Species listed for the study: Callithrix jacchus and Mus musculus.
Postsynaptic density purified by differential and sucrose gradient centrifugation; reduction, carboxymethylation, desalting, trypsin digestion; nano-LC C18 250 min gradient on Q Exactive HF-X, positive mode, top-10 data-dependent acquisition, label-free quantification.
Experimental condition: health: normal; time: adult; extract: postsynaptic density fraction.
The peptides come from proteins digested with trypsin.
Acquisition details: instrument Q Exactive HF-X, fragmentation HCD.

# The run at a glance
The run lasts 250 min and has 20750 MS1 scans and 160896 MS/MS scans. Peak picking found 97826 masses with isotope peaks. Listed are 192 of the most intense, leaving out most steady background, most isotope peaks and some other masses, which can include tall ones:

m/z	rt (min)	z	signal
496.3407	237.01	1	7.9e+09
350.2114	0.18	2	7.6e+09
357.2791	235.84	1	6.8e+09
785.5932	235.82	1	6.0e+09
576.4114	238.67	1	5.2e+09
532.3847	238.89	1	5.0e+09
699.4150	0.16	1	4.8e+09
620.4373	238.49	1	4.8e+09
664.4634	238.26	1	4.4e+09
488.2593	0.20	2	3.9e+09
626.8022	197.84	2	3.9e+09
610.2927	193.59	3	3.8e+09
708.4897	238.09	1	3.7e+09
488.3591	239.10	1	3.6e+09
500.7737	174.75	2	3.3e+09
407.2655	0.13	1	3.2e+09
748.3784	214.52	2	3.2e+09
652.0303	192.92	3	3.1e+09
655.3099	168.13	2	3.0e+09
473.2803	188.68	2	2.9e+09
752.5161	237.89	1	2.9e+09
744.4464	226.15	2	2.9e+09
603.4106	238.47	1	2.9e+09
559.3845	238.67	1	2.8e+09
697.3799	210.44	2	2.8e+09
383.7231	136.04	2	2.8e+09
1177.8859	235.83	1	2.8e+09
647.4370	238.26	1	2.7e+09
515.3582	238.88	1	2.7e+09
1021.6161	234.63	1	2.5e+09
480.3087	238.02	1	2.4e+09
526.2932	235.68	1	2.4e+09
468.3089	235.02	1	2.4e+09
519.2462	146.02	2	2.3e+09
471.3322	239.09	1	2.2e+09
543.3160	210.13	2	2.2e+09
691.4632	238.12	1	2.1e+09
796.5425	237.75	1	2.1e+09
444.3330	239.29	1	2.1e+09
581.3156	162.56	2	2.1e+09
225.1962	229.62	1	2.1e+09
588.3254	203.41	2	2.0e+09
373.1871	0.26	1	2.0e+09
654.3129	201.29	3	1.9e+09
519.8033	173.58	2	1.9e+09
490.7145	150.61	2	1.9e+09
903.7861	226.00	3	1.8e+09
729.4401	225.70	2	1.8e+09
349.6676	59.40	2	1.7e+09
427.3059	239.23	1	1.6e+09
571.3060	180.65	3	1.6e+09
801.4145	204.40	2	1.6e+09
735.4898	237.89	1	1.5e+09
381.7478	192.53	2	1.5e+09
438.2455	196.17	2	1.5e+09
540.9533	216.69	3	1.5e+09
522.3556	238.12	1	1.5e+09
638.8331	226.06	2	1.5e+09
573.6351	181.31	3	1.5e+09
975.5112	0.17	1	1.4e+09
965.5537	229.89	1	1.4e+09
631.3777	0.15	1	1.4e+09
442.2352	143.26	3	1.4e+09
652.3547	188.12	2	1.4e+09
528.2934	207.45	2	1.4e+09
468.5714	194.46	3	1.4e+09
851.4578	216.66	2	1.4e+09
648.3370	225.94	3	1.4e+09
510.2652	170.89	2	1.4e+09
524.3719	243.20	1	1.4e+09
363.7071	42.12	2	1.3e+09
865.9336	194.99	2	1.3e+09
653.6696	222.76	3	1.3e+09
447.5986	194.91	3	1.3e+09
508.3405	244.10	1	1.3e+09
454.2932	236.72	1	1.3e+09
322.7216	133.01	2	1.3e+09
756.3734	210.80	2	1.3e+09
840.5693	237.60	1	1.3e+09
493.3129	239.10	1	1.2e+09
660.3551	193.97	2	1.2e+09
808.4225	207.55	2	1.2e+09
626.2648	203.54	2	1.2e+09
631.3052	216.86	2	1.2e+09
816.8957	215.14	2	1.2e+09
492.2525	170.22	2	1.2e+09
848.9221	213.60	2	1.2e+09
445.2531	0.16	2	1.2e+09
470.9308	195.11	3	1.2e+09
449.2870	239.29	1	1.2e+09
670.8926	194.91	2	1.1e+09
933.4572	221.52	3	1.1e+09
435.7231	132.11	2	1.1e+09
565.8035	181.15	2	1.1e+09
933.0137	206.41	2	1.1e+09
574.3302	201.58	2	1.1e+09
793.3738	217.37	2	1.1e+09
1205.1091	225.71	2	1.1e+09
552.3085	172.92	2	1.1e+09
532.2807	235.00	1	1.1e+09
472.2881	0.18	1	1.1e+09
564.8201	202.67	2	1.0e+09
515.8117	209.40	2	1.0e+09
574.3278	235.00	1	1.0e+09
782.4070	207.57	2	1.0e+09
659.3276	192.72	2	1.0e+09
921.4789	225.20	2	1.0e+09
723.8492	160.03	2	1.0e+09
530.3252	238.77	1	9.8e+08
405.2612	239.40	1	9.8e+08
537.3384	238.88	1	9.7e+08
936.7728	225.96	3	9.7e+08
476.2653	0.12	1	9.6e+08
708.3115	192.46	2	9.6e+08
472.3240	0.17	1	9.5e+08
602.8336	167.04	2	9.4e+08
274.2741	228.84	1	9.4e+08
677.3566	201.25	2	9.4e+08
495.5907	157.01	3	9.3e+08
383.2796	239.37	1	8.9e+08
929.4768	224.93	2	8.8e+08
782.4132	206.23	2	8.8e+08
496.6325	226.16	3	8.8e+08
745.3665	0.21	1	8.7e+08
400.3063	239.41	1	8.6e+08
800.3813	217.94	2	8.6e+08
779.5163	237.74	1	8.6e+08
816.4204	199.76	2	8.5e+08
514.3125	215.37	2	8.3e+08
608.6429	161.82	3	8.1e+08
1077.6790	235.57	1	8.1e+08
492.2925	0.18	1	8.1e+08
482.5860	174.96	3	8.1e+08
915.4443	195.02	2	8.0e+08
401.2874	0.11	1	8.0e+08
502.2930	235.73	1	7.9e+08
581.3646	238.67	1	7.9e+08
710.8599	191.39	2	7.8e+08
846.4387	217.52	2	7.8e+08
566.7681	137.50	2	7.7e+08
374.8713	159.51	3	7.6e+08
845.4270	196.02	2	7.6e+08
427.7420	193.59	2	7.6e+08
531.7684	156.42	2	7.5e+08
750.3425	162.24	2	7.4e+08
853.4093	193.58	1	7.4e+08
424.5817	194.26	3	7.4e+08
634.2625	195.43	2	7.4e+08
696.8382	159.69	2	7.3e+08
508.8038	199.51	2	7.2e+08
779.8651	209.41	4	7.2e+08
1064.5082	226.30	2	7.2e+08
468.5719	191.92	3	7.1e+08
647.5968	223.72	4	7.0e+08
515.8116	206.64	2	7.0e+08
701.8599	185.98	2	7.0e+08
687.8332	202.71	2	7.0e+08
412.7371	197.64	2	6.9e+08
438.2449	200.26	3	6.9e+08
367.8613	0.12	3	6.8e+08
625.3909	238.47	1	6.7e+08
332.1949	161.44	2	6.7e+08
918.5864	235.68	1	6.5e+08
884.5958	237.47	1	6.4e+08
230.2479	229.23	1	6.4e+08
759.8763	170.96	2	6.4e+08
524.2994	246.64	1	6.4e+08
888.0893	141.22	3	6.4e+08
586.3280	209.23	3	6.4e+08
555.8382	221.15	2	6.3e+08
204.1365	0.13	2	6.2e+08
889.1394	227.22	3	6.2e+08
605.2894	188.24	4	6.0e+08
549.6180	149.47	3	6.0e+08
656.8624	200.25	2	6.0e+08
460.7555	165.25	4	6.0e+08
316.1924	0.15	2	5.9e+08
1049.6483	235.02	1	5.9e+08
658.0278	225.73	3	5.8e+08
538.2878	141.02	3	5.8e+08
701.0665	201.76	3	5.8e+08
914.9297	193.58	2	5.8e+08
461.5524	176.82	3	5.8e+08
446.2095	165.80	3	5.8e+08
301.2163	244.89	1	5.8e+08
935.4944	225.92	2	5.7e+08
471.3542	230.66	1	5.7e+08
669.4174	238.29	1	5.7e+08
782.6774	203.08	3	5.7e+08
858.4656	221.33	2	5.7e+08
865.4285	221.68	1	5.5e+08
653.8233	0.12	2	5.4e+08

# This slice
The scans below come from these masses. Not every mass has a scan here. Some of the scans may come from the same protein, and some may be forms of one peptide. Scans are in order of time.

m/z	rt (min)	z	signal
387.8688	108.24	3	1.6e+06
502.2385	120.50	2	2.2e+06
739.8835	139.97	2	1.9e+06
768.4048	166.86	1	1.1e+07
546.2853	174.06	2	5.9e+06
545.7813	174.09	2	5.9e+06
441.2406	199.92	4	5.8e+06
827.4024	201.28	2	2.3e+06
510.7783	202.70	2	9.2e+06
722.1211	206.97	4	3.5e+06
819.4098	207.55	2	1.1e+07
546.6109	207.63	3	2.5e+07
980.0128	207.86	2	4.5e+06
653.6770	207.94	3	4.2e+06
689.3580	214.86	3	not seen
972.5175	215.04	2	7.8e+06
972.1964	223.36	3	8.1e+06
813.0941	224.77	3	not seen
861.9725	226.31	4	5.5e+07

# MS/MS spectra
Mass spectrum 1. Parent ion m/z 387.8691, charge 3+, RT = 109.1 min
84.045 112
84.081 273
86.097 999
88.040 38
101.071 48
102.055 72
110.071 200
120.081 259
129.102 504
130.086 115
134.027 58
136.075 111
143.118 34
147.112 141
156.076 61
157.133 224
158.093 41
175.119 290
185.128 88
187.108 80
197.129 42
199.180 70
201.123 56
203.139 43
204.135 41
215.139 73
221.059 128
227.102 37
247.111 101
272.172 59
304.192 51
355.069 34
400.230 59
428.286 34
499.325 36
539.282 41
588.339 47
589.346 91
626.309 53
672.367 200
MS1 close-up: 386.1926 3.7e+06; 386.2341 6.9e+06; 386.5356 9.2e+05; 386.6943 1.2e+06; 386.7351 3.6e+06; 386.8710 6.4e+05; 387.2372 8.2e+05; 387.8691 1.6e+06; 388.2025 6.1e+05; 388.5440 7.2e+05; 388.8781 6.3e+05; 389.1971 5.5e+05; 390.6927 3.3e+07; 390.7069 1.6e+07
Top candidate: SC(cm)LKPSDVVR
Certainty: tentative
From: Sorbin and SH3 domain containing 1 (SORBS1, F7HVV7), if the peptide is right
Fragment matches:
86.10: L/I immonium
175.12: y1
84.08: K-NH3 immonium
672.37: y6
221.06: a2
158.09: y1-NH3
88.04: D immonium

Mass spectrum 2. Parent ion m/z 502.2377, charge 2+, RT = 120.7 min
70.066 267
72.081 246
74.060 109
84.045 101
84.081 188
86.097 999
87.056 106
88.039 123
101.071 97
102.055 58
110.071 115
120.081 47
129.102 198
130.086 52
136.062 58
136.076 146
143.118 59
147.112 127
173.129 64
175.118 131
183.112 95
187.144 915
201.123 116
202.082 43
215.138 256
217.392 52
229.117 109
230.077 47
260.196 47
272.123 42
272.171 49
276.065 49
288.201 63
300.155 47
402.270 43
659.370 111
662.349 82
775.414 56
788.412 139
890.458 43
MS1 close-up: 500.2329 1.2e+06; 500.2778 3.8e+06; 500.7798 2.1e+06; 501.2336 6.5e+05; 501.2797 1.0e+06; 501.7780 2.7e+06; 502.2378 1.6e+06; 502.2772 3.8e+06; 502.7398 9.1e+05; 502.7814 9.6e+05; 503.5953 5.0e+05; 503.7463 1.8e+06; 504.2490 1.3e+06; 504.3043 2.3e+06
Top candidate: NDDELELR
Certainty: fair
From: Sorbin and SH3 domain containing 1 (SORBS1, F7HVV7), if the peptide is right
Fragment matches:
86.10: L/I immonium
175.12: y1
88.04: D immonium
659.37: y5
87.06: a1
84.05: E-H2O immonium
288.20: y2
102.06: E immonium
230.08: b2
202.08: a2

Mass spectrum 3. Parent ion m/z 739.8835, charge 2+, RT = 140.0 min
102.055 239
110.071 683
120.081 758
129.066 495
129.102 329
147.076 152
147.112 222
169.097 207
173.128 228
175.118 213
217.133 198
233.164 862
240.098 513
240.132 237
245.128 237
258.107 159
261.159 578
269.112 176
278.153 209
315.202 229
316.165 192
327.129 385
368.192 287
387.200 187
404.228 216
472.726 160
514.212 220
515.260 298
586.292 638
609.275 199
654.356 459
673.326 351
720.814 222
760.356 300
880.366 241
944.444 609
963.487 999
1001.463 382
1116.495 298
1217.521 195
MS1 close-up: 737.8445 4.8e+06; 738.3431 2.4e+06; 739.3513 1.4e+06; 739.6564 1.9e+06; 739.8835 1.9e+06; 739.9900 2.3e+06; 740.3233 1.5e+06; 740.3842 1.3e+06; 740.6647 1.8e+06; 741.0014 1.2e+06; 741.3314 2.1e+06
Top candidate: no peptide assigned
Part of the spectrum fits: FPAAQPPDPNQPAK (2+), giving y1 147.11, b2 245.13, y3 315.20, b3 316.17, b4 387.20, b5 515.26, y6 654.36, y9 963.49

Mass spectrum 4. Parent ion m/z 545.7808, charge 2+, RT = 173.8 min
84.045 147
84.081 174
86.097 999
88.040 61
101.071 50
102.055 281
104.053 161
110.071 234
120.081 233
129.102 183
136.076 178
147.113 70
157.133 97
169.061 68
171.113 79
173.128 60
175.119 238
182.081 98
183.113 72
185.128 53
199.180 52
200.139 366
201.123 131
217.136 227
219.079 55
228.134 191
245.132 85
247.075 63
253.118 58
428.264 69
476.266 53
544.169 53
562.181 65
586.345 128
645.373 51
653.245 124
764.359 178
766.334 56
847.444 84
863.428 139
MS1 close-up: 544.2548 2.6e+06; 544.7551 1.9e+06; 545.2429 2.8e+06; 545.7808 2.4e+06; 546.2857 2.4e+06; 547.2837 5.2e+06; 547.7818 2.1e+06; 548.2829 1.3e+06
Top candidate: NLVTEEVMR
Certainty: good
From: Glucose-6-phosphate isomerase (GPI, F6RXE9)
Fragment matches:
86.10: L/I immonium
200.14: a2
102.06: E immonium
175.12: y1
228.13: b2
764.36: y6
104.05: M immonium
84.05: E-H2O immonium
863.43: y7

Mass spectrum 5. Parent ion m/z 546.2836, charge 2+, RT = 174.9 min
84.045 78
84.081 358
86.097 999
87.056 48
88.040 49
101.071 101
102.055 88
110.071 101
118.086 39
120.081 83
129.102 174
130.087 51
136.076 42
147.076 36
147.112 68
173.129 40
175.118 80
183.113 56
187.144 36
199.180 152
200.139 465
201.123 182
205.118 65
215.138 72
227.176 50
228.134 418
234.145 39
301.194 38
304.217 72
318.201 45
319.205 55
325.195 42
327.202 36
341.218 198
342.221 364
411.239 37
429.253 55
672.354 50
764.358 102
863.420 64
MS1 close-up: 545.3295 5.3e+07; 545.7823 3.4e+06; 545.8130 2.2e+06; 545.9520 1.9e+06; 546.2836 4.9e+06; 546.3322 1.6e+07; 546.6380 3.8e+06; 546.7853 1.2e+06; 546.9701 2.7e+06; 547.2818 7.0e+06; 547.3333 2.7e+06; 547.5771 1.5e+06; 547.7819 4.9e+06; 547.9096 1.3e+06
Top candidate: unassigned

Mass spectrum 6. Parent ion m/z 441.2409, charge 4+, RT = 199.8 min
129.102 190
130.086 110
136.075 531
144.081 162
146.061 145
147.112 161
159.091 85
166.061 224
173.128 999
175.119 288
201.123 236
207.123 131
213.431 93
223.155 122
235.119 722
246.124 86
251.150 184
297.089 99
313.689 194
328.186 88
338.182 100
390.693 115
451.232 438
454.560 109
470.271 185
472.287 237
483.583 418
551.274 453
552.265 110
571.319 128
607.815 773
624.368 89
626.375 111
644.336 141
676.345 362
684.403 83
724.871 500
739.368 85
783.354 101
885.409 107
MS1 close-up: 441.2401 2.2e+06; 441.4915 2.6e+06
Top candidate: LSLPHLSWSDRPTPR
Certainty: firm
From: Sorbin and SH3 domain containing 1 (SORBS1, F7HVV7)
Fragment matches:
173.13: a2
607.82: y10++
235.12: internal-PH
724.87: y12++
551.27: y9++
451.23: y11+++
483.58: y12+++
676.35: y11++
175.12: y1
201.12: b2
313.69: y5++
470.27: y4
251.15: internal-HL
207.12: internal-PH-CO
223.16: internal-HL-CO
626.38: y5
338.18: internal-HLS
159.09: W immonium

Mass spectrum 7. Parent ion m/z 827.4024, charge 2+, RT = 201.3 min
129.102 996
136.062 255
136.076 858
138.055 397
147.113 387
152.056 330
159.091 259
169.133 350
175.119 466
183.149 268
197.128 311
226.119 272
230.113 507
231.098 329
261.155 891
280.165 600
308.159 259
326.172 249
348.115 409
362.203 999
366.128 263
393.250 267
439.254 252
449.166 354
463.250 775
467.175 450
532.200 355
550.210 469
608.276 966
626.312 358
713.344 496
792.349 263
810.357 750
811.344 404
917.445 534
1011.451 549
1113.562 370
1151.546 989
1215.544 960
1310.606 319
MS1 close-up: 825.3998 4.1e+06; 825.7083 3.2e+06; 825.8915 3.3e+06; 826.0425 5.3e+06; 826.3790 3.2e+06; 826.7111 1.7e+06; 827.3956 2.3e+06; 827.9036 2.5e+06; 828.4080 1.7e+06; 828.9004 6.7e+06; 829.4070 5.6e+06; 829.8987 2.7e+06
Top candidate: EPVLPPEATWPM(ox)DR
Certainty: tentative
From: NADH dehydrogenase [ubiquinone] 1 beta subcomplex subunit 6 (NDUFB6, F7IGE5), if the peptide is right
Fragment matches:
1151.55: y10-CH4SO
608.28: y10++
1215.54: y10
175.12: y1
1310.61: y11-H2O
159.09: W immonium
308.16: b3-H2O
439.25: b4
326.17: b3

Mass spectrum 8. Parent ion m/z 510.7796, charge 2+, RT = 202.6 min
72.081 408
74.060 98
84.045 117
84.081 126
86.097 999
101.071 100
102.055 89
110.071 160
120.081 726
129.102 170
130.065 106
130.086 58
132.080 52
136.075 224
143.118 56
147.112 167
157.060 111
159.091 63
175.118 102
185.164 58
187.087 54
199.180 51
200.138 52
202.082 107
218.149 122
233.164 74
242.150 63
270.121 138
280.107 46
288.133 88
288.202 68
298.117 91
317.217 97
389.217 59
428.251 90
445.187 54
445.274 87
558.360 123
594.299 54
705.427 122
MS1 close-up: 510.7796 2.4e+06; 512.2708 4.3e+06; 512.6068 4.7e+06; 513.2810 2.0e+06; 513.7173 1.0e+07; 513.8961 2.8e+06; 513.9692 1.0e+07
Top candidate: EWFLQVAK
Certainty: firm
From: Glucose-6-phosphate isomerase (GPI, F6RXE9)
Fragment matches:
86.10: L/I immonium
120.08: F immonium
72.08: V immonium
129.10: y1-H2O
147.11: y1
84.08: K-NH3 immonium
558.36: y5
218.15: y2
705.43: y6
84.05: E-H2O immonium
101.07: Q immonium
317.22: y3
298.12: b2-H2O
428.25: y4-NH3
102.06: a1
288.13: a2
445.27: y4
159.09: W immonium
242.15: internal-LQ
389.22: internal-FLQ
130.09: y1-NH3
445.19: b3-H2O
200.14: y2-H2O

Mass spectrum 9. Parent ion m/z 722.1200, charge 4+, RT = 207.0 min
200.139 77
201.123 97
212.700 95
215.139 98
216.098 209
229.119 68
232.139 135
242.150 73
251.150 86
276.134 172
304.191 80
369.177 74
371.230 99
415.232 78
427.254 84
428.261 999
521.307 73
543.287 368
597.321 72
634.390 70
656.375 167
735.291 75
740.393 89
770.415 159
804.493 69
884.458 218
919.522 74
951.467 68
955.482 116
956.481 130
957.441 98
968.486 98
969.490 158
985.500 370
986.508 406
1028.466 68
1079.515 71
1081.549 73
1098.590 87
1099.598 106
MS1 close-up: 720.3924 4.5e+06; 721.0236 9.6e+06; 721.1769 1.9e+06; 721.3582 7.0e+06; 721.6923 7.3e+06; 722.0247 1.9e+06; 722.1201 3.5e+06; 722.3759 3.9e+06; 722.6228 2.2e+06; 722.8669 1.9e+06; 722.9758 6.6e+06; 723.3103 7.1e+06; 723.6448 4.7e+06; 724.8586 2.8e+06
Top candidate: KIEPELDGSAQVTSHDASTN(deam)GLINFIK
Certainty: good
From: Glucose-6-phosphate isomerase (GPI, F6RXE9)
Fragment matches:
969.49: b9
371.23: b3
919.52: y8
521.31: y4
597.32: b5
1079.52: y21-H2O++
634.39: y5
804.49: y7
951.47: b9-H2O

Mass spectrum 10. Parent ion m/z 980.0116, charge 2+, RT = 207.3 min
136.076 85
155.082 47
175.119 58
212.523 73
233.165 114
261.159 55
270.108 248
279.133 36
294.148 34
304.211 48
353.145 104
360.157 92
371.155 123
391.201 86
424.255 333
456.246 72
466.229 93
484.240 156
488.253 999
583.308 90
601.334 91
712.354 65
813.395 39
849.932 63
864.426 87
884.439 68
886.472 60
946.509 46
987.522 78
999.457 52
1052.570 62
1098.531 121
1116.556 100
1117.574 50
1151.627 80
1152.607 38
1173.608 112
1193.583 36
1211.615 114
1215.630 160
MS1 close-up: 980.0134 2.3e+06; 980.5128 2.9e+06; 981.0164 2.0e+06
Top candidate: IFPGDTIVETGEVIPPM(ox)K
Certainty: firm
From: a variant or close relative of NADH dehydrogenase [ubiquinone] 1 beta subcomplex subunit 6 (NDUFB6, F7IGE5)
Fragment matches:
488.25: y4
424.26: y4-CH4SO
270.11: internal-PGD
1215.63: y11
484.24: internal-PGDTI
371.16: internal-PGDT
233.17: a2
1116.56: y10
601.33: y5
583.31: internal-PGDTIV
391.20: y3
1151.63: y11-CH4SO
987.52: y9
849.93: y16++
886.47: y8
261.16: b2
155.08: internal-PG
294.15: y2

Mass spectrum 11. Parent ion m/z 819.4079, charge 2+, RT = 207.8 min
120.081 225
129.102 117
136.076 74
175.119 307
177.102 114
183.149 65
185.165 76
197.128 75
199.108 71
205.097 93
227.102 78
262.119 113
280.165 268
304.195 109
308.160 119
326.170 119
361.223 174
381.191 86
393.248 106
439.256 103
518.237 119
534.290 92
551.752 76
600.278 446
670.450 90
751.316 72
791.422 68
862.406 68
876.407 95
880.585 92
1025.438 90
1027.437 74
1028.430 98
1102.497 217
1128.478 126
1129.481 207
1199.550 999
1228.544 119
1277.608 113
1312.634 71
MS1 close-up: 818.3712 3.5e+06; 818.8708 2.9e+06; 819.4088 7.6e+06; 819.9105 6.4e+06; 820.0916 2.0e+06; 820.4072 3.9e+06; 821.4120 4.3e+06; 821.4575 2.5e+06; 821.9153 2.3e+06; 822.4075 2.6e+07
Top candidate: EPVLPPEATWPMDR
Certainty: good
From: NADH dehydrogenase [ubiquinone] 1 beta subcomplex subunit 6 (NDUFB6, F7IGE5)
Fragment matches:
1199.55: y10
600.28: y10++
175.12: y1
1102.50: y9
326.17: b3
518.24: y4
308.16: b3-H2O
439.26: b4
876.41: y7
227.10: b2
551.75: y9++
197.13: internal-PV
199.11: a2
1312.63: y11
Apparently also in the isolation window: GFGFVTFETSSDADR (2+), giving b2 205.10, b3 262.12, y7 751.32, y9 1027.44, y10 1128.48

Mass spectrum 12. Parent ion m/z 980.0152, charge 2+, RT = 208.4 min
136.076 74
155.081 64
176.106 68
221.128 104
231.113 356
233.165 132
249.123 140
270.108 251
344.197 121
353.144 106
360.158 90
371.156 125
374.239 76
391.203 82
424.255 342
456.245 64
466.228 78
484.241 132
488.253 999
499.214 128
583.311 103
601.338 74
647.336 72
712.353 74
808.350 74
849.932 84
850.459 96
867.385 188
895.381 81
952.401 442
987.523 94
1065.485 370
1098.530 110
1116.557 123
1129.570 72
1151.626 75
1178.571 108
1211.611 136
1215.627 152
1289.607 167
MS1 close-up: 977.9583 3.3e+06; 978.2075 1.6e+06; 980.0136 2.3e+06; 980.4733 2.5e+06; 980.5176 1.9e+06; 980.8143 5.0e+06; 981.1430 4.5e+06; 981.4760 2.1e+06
Same precursor as scan 10. The peaks in common include scan 10's y3, y4, y5, y9, y10, y11 and y16++.
Top candidate: IFPGDTIVETGEVIPPM(ox)K
Certainty: good
From: a variant or close relative of NADH dehydrogenase [ubiquinone] 1 beta subcomplex subunit 6 (NDUFB6, F7IGE5)
Fragment matches:
488.25: y4
424.26: y4-CH4SO
270.11: internal-PGD
1215.63: y11
233.17: a2
484.24: internal-PGDTI
371.16: internal-PGDT
1116.56: y10
583.31: internal-PGDTIV
987.52: y9
849.93: y16++
391.20: y3
1151.63: y11-CH4SO
601.34: y5
Apparently also in the isolation window: FTLPGSGAEGPTKQENFILGSC(cm)GTDQVK (3+), giving b2 249.12, y3 374.24, y6 647.34, y7 808.35, y8 895.38, y9 952.40, y10 1065.49, y11 1178.57

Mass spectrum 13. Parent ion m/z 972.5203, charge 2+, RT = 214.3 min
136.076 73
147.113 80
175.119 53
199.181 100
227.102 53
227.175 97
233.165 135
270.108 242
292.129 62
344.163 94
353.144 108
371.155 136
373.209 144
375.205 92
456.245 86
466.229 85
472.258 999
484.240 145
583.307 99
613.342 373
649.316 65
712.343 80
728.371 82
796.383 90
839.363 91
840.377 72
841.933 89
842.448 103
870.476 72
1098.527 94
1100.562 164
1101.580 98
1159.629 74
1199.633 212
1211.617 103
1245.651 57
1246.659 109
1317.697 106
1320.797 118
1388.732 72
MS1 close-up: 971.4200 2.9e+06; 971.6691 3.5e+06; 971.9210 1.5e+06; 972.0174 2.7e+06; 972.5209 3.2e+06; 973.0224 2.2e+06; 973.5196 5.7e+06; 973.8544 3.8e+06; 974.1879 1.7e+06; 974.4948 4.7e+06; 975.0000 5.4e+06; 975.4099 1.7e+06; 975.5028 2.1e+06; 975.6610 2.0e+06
Top candidate: IFPGDTIVETGEVIPPMK picked at isotope +1
Certainty: good
From: a variant or close relative of NADH dehydrogenase [ubiquinone] 1 beta subcomplex subunit 6 (NDUFB6, F7IGE5)
Fragment matches:
472.26: y4
270.11: internal-PGD
1199.63: y11
1100.56: y10
484.24: internal-PGDTI
371.16: internal-PGDT
233.17: a2
583.31: internal-PGDTIV
375.21: y3
841.93: y16++
147.11: y1
870.48: y8

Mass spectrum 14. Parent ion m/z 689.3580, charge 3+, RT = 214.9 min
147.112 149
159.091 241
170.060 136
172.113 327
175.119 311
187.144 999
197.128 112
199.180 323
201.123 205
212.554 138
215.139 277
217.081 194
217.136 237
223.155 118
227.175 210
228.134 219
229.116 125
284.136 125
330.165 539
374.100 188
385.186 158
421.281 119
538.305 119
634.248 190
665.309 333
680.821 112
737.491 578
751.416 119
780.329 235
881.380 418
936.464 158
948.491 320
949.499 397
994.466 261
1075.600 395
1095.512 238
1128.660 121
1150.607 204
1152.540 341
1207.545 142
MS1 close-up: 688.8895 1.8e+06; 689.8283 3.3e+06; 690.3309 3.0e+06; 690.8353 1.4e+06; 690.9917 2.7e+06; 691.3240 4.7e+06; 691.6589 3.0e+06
Top candidate: MIPC(cm)DFLIPVQTQHPIR
Certainty: tentative
From: Glucose-6-phosphate isomerase (GPI, F6RXE9), if the peptide is right
Fragment matches:
1075.60: y9
175.12: y1
217.14: a2
538.31: y9++
751.42: y6

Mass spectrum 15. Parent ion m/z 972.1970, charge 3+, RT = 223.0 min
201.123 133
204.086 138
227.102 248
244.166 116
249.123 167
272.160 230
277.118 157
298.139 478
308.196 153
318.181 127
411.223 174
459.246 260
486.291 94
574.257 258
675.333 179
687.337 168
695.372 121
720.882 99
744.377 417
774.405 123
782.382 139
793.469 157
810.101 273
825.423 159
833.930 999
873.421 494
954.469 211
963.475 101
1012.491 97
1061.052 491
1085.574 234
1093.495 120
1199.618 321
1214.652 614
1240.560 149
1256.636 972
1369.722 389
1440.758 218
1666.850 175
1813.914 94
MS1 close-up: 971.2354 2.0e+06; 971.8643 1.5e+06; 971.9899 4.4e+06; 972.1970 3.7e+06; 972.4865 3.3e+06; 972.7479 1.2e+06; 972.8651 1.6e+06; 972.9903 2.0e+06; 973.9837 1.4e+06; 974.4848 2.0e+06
Top candidate: SLALTPPLPPLPETSIYNTDHLALSPR picked at isotope +1
Certainty: tentative
From: Sorbin and SH3 domain containing 1 (SORBS1, F7HVV7), if the peptide is right
Fragment matches:
1214.65: y22++
1061.05: y19++
272.16: b3
308.20: internal-PPL
201.12: b2
244.17: a3
486.29: b5
1813.91: y16

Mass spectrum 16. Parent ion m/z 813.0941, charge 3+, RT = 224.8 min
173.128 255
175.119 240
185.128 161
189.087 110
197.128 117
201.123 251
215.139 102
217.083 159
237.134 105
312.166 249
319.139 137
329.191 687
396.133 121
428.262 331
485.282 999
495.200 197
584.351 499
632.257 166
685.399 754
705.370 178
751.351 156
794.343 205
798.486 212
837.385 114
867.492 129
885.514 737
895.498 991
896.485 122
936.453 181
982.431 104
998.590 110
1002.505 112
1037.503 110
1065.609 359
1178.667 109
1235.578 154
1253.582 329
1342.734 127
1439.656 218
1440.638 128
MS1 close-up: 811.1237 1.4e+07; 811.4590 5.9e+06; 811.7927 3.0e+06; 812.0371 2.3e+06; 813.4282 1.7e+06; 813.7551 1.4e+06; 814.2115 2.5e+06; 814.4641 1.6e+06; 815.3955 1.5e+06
Top candidate: ALSPEMHAVTSEWISLTVGVPGR
Certainty: firm
From: Sorbin and SH3 domain containing 1 (SORBS1, F7HVV7)
Fragment matches:
485.28: y5
685.40: y7
885.51: y9
329.19: y3
584.35: y6
428.26: y4
1253.58: b12
173.13: internal-LS-CO
201.12: internal-LS
312.17: y3-NH3
175.12: y1
1439.66: b13
798.49: y8
495.20: internal-PEMH
936.45: b9
185.13: b2
217.08: internal-SE
1235.58: b12-H2O
197.13: internal-VP
837.39: b8
998.59: y10
1037.50: b10
189.09: internal-TS
215.14: internal-LT

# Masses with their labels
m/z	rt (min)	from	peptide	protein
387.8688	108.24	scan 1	SC(cm)LKPSDVVR (uncertain)	SORBS1, if the peptide is right
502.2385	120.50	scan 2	NDDELELR (uncertain)	SORBS1, if the peptide is right
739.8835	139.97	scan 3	unknown	-
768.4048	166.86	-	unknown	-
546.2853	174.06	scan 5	unknown	-
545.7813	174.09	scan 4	NLVTEEVMR	GPI
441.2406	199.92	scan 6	LSLPHLSWSDRPTPR	SORBS1
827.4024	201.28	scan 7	EPVLPPEATWPM(ox)DR (uncertain)	NDUFB6, if the peptide is right
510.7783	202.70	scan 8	EWFLQVAK	GPI
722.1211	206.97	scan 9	KIEPELDGSAQVTSHDASTN(deam)GLINFIK	GPI
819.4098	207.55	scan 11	EPVLPPEATWPMDR	NDUFB6
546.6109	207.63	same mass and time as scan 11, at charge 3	EPVLPPEATWPMDR	NDUFB6
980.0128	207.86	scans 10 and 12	IFPGDTIVETGEVIPPM(ox)K	a variant or close relative of NDUFB6
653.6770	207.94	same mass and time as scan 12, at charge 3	IFPGDTIVETGEVIPPM(ox)K	a variant or close relative of NDUFB6
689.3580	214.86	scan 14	MIPC(cm)DFLIPVQTQHPIR (uncertain)	GPI, if the peptide is right
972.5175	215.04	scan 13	IFPGDTIVETGEVIPPMK picked at isotope +1	a variant or close relative of NDUFB6
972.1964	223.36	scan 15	SLALTPPLPPLPETSIYNTDHLALSPR picked at isotope +1 (uncertain)	SORBS1, if the peptide is right
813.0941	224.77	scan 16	ALSPEMHAVTSEWISLTVGVPGR	SORBS1
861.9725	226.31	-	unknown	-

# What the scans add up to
- Scans 4, 8 and 9: 3 peptides of Glucose-6-phosphate isomerase (GPI, F6RXE9). These scans cover residues 97-105, 266-273 and 563-589 of its 597 residues. Scan 14 may belong here too.
- Scans 6 and 16: 2 peptides of Sorbin and SH3 domain containing 1 (SORBS1, F7HVV7). These scans cover residues 1377-1399 and 1434-1448 of its 1737 residues. Scans 1, 2 and 15 may belong here too.
- Scans 10, 11, 12 and 13: 2 peptides of NADH dehydrogenase [ubiquinone] 1 beta subcomplex subunit 6 (NDUFB6, F7IGE5) or of its close relatives. Scan 7 may belong here too.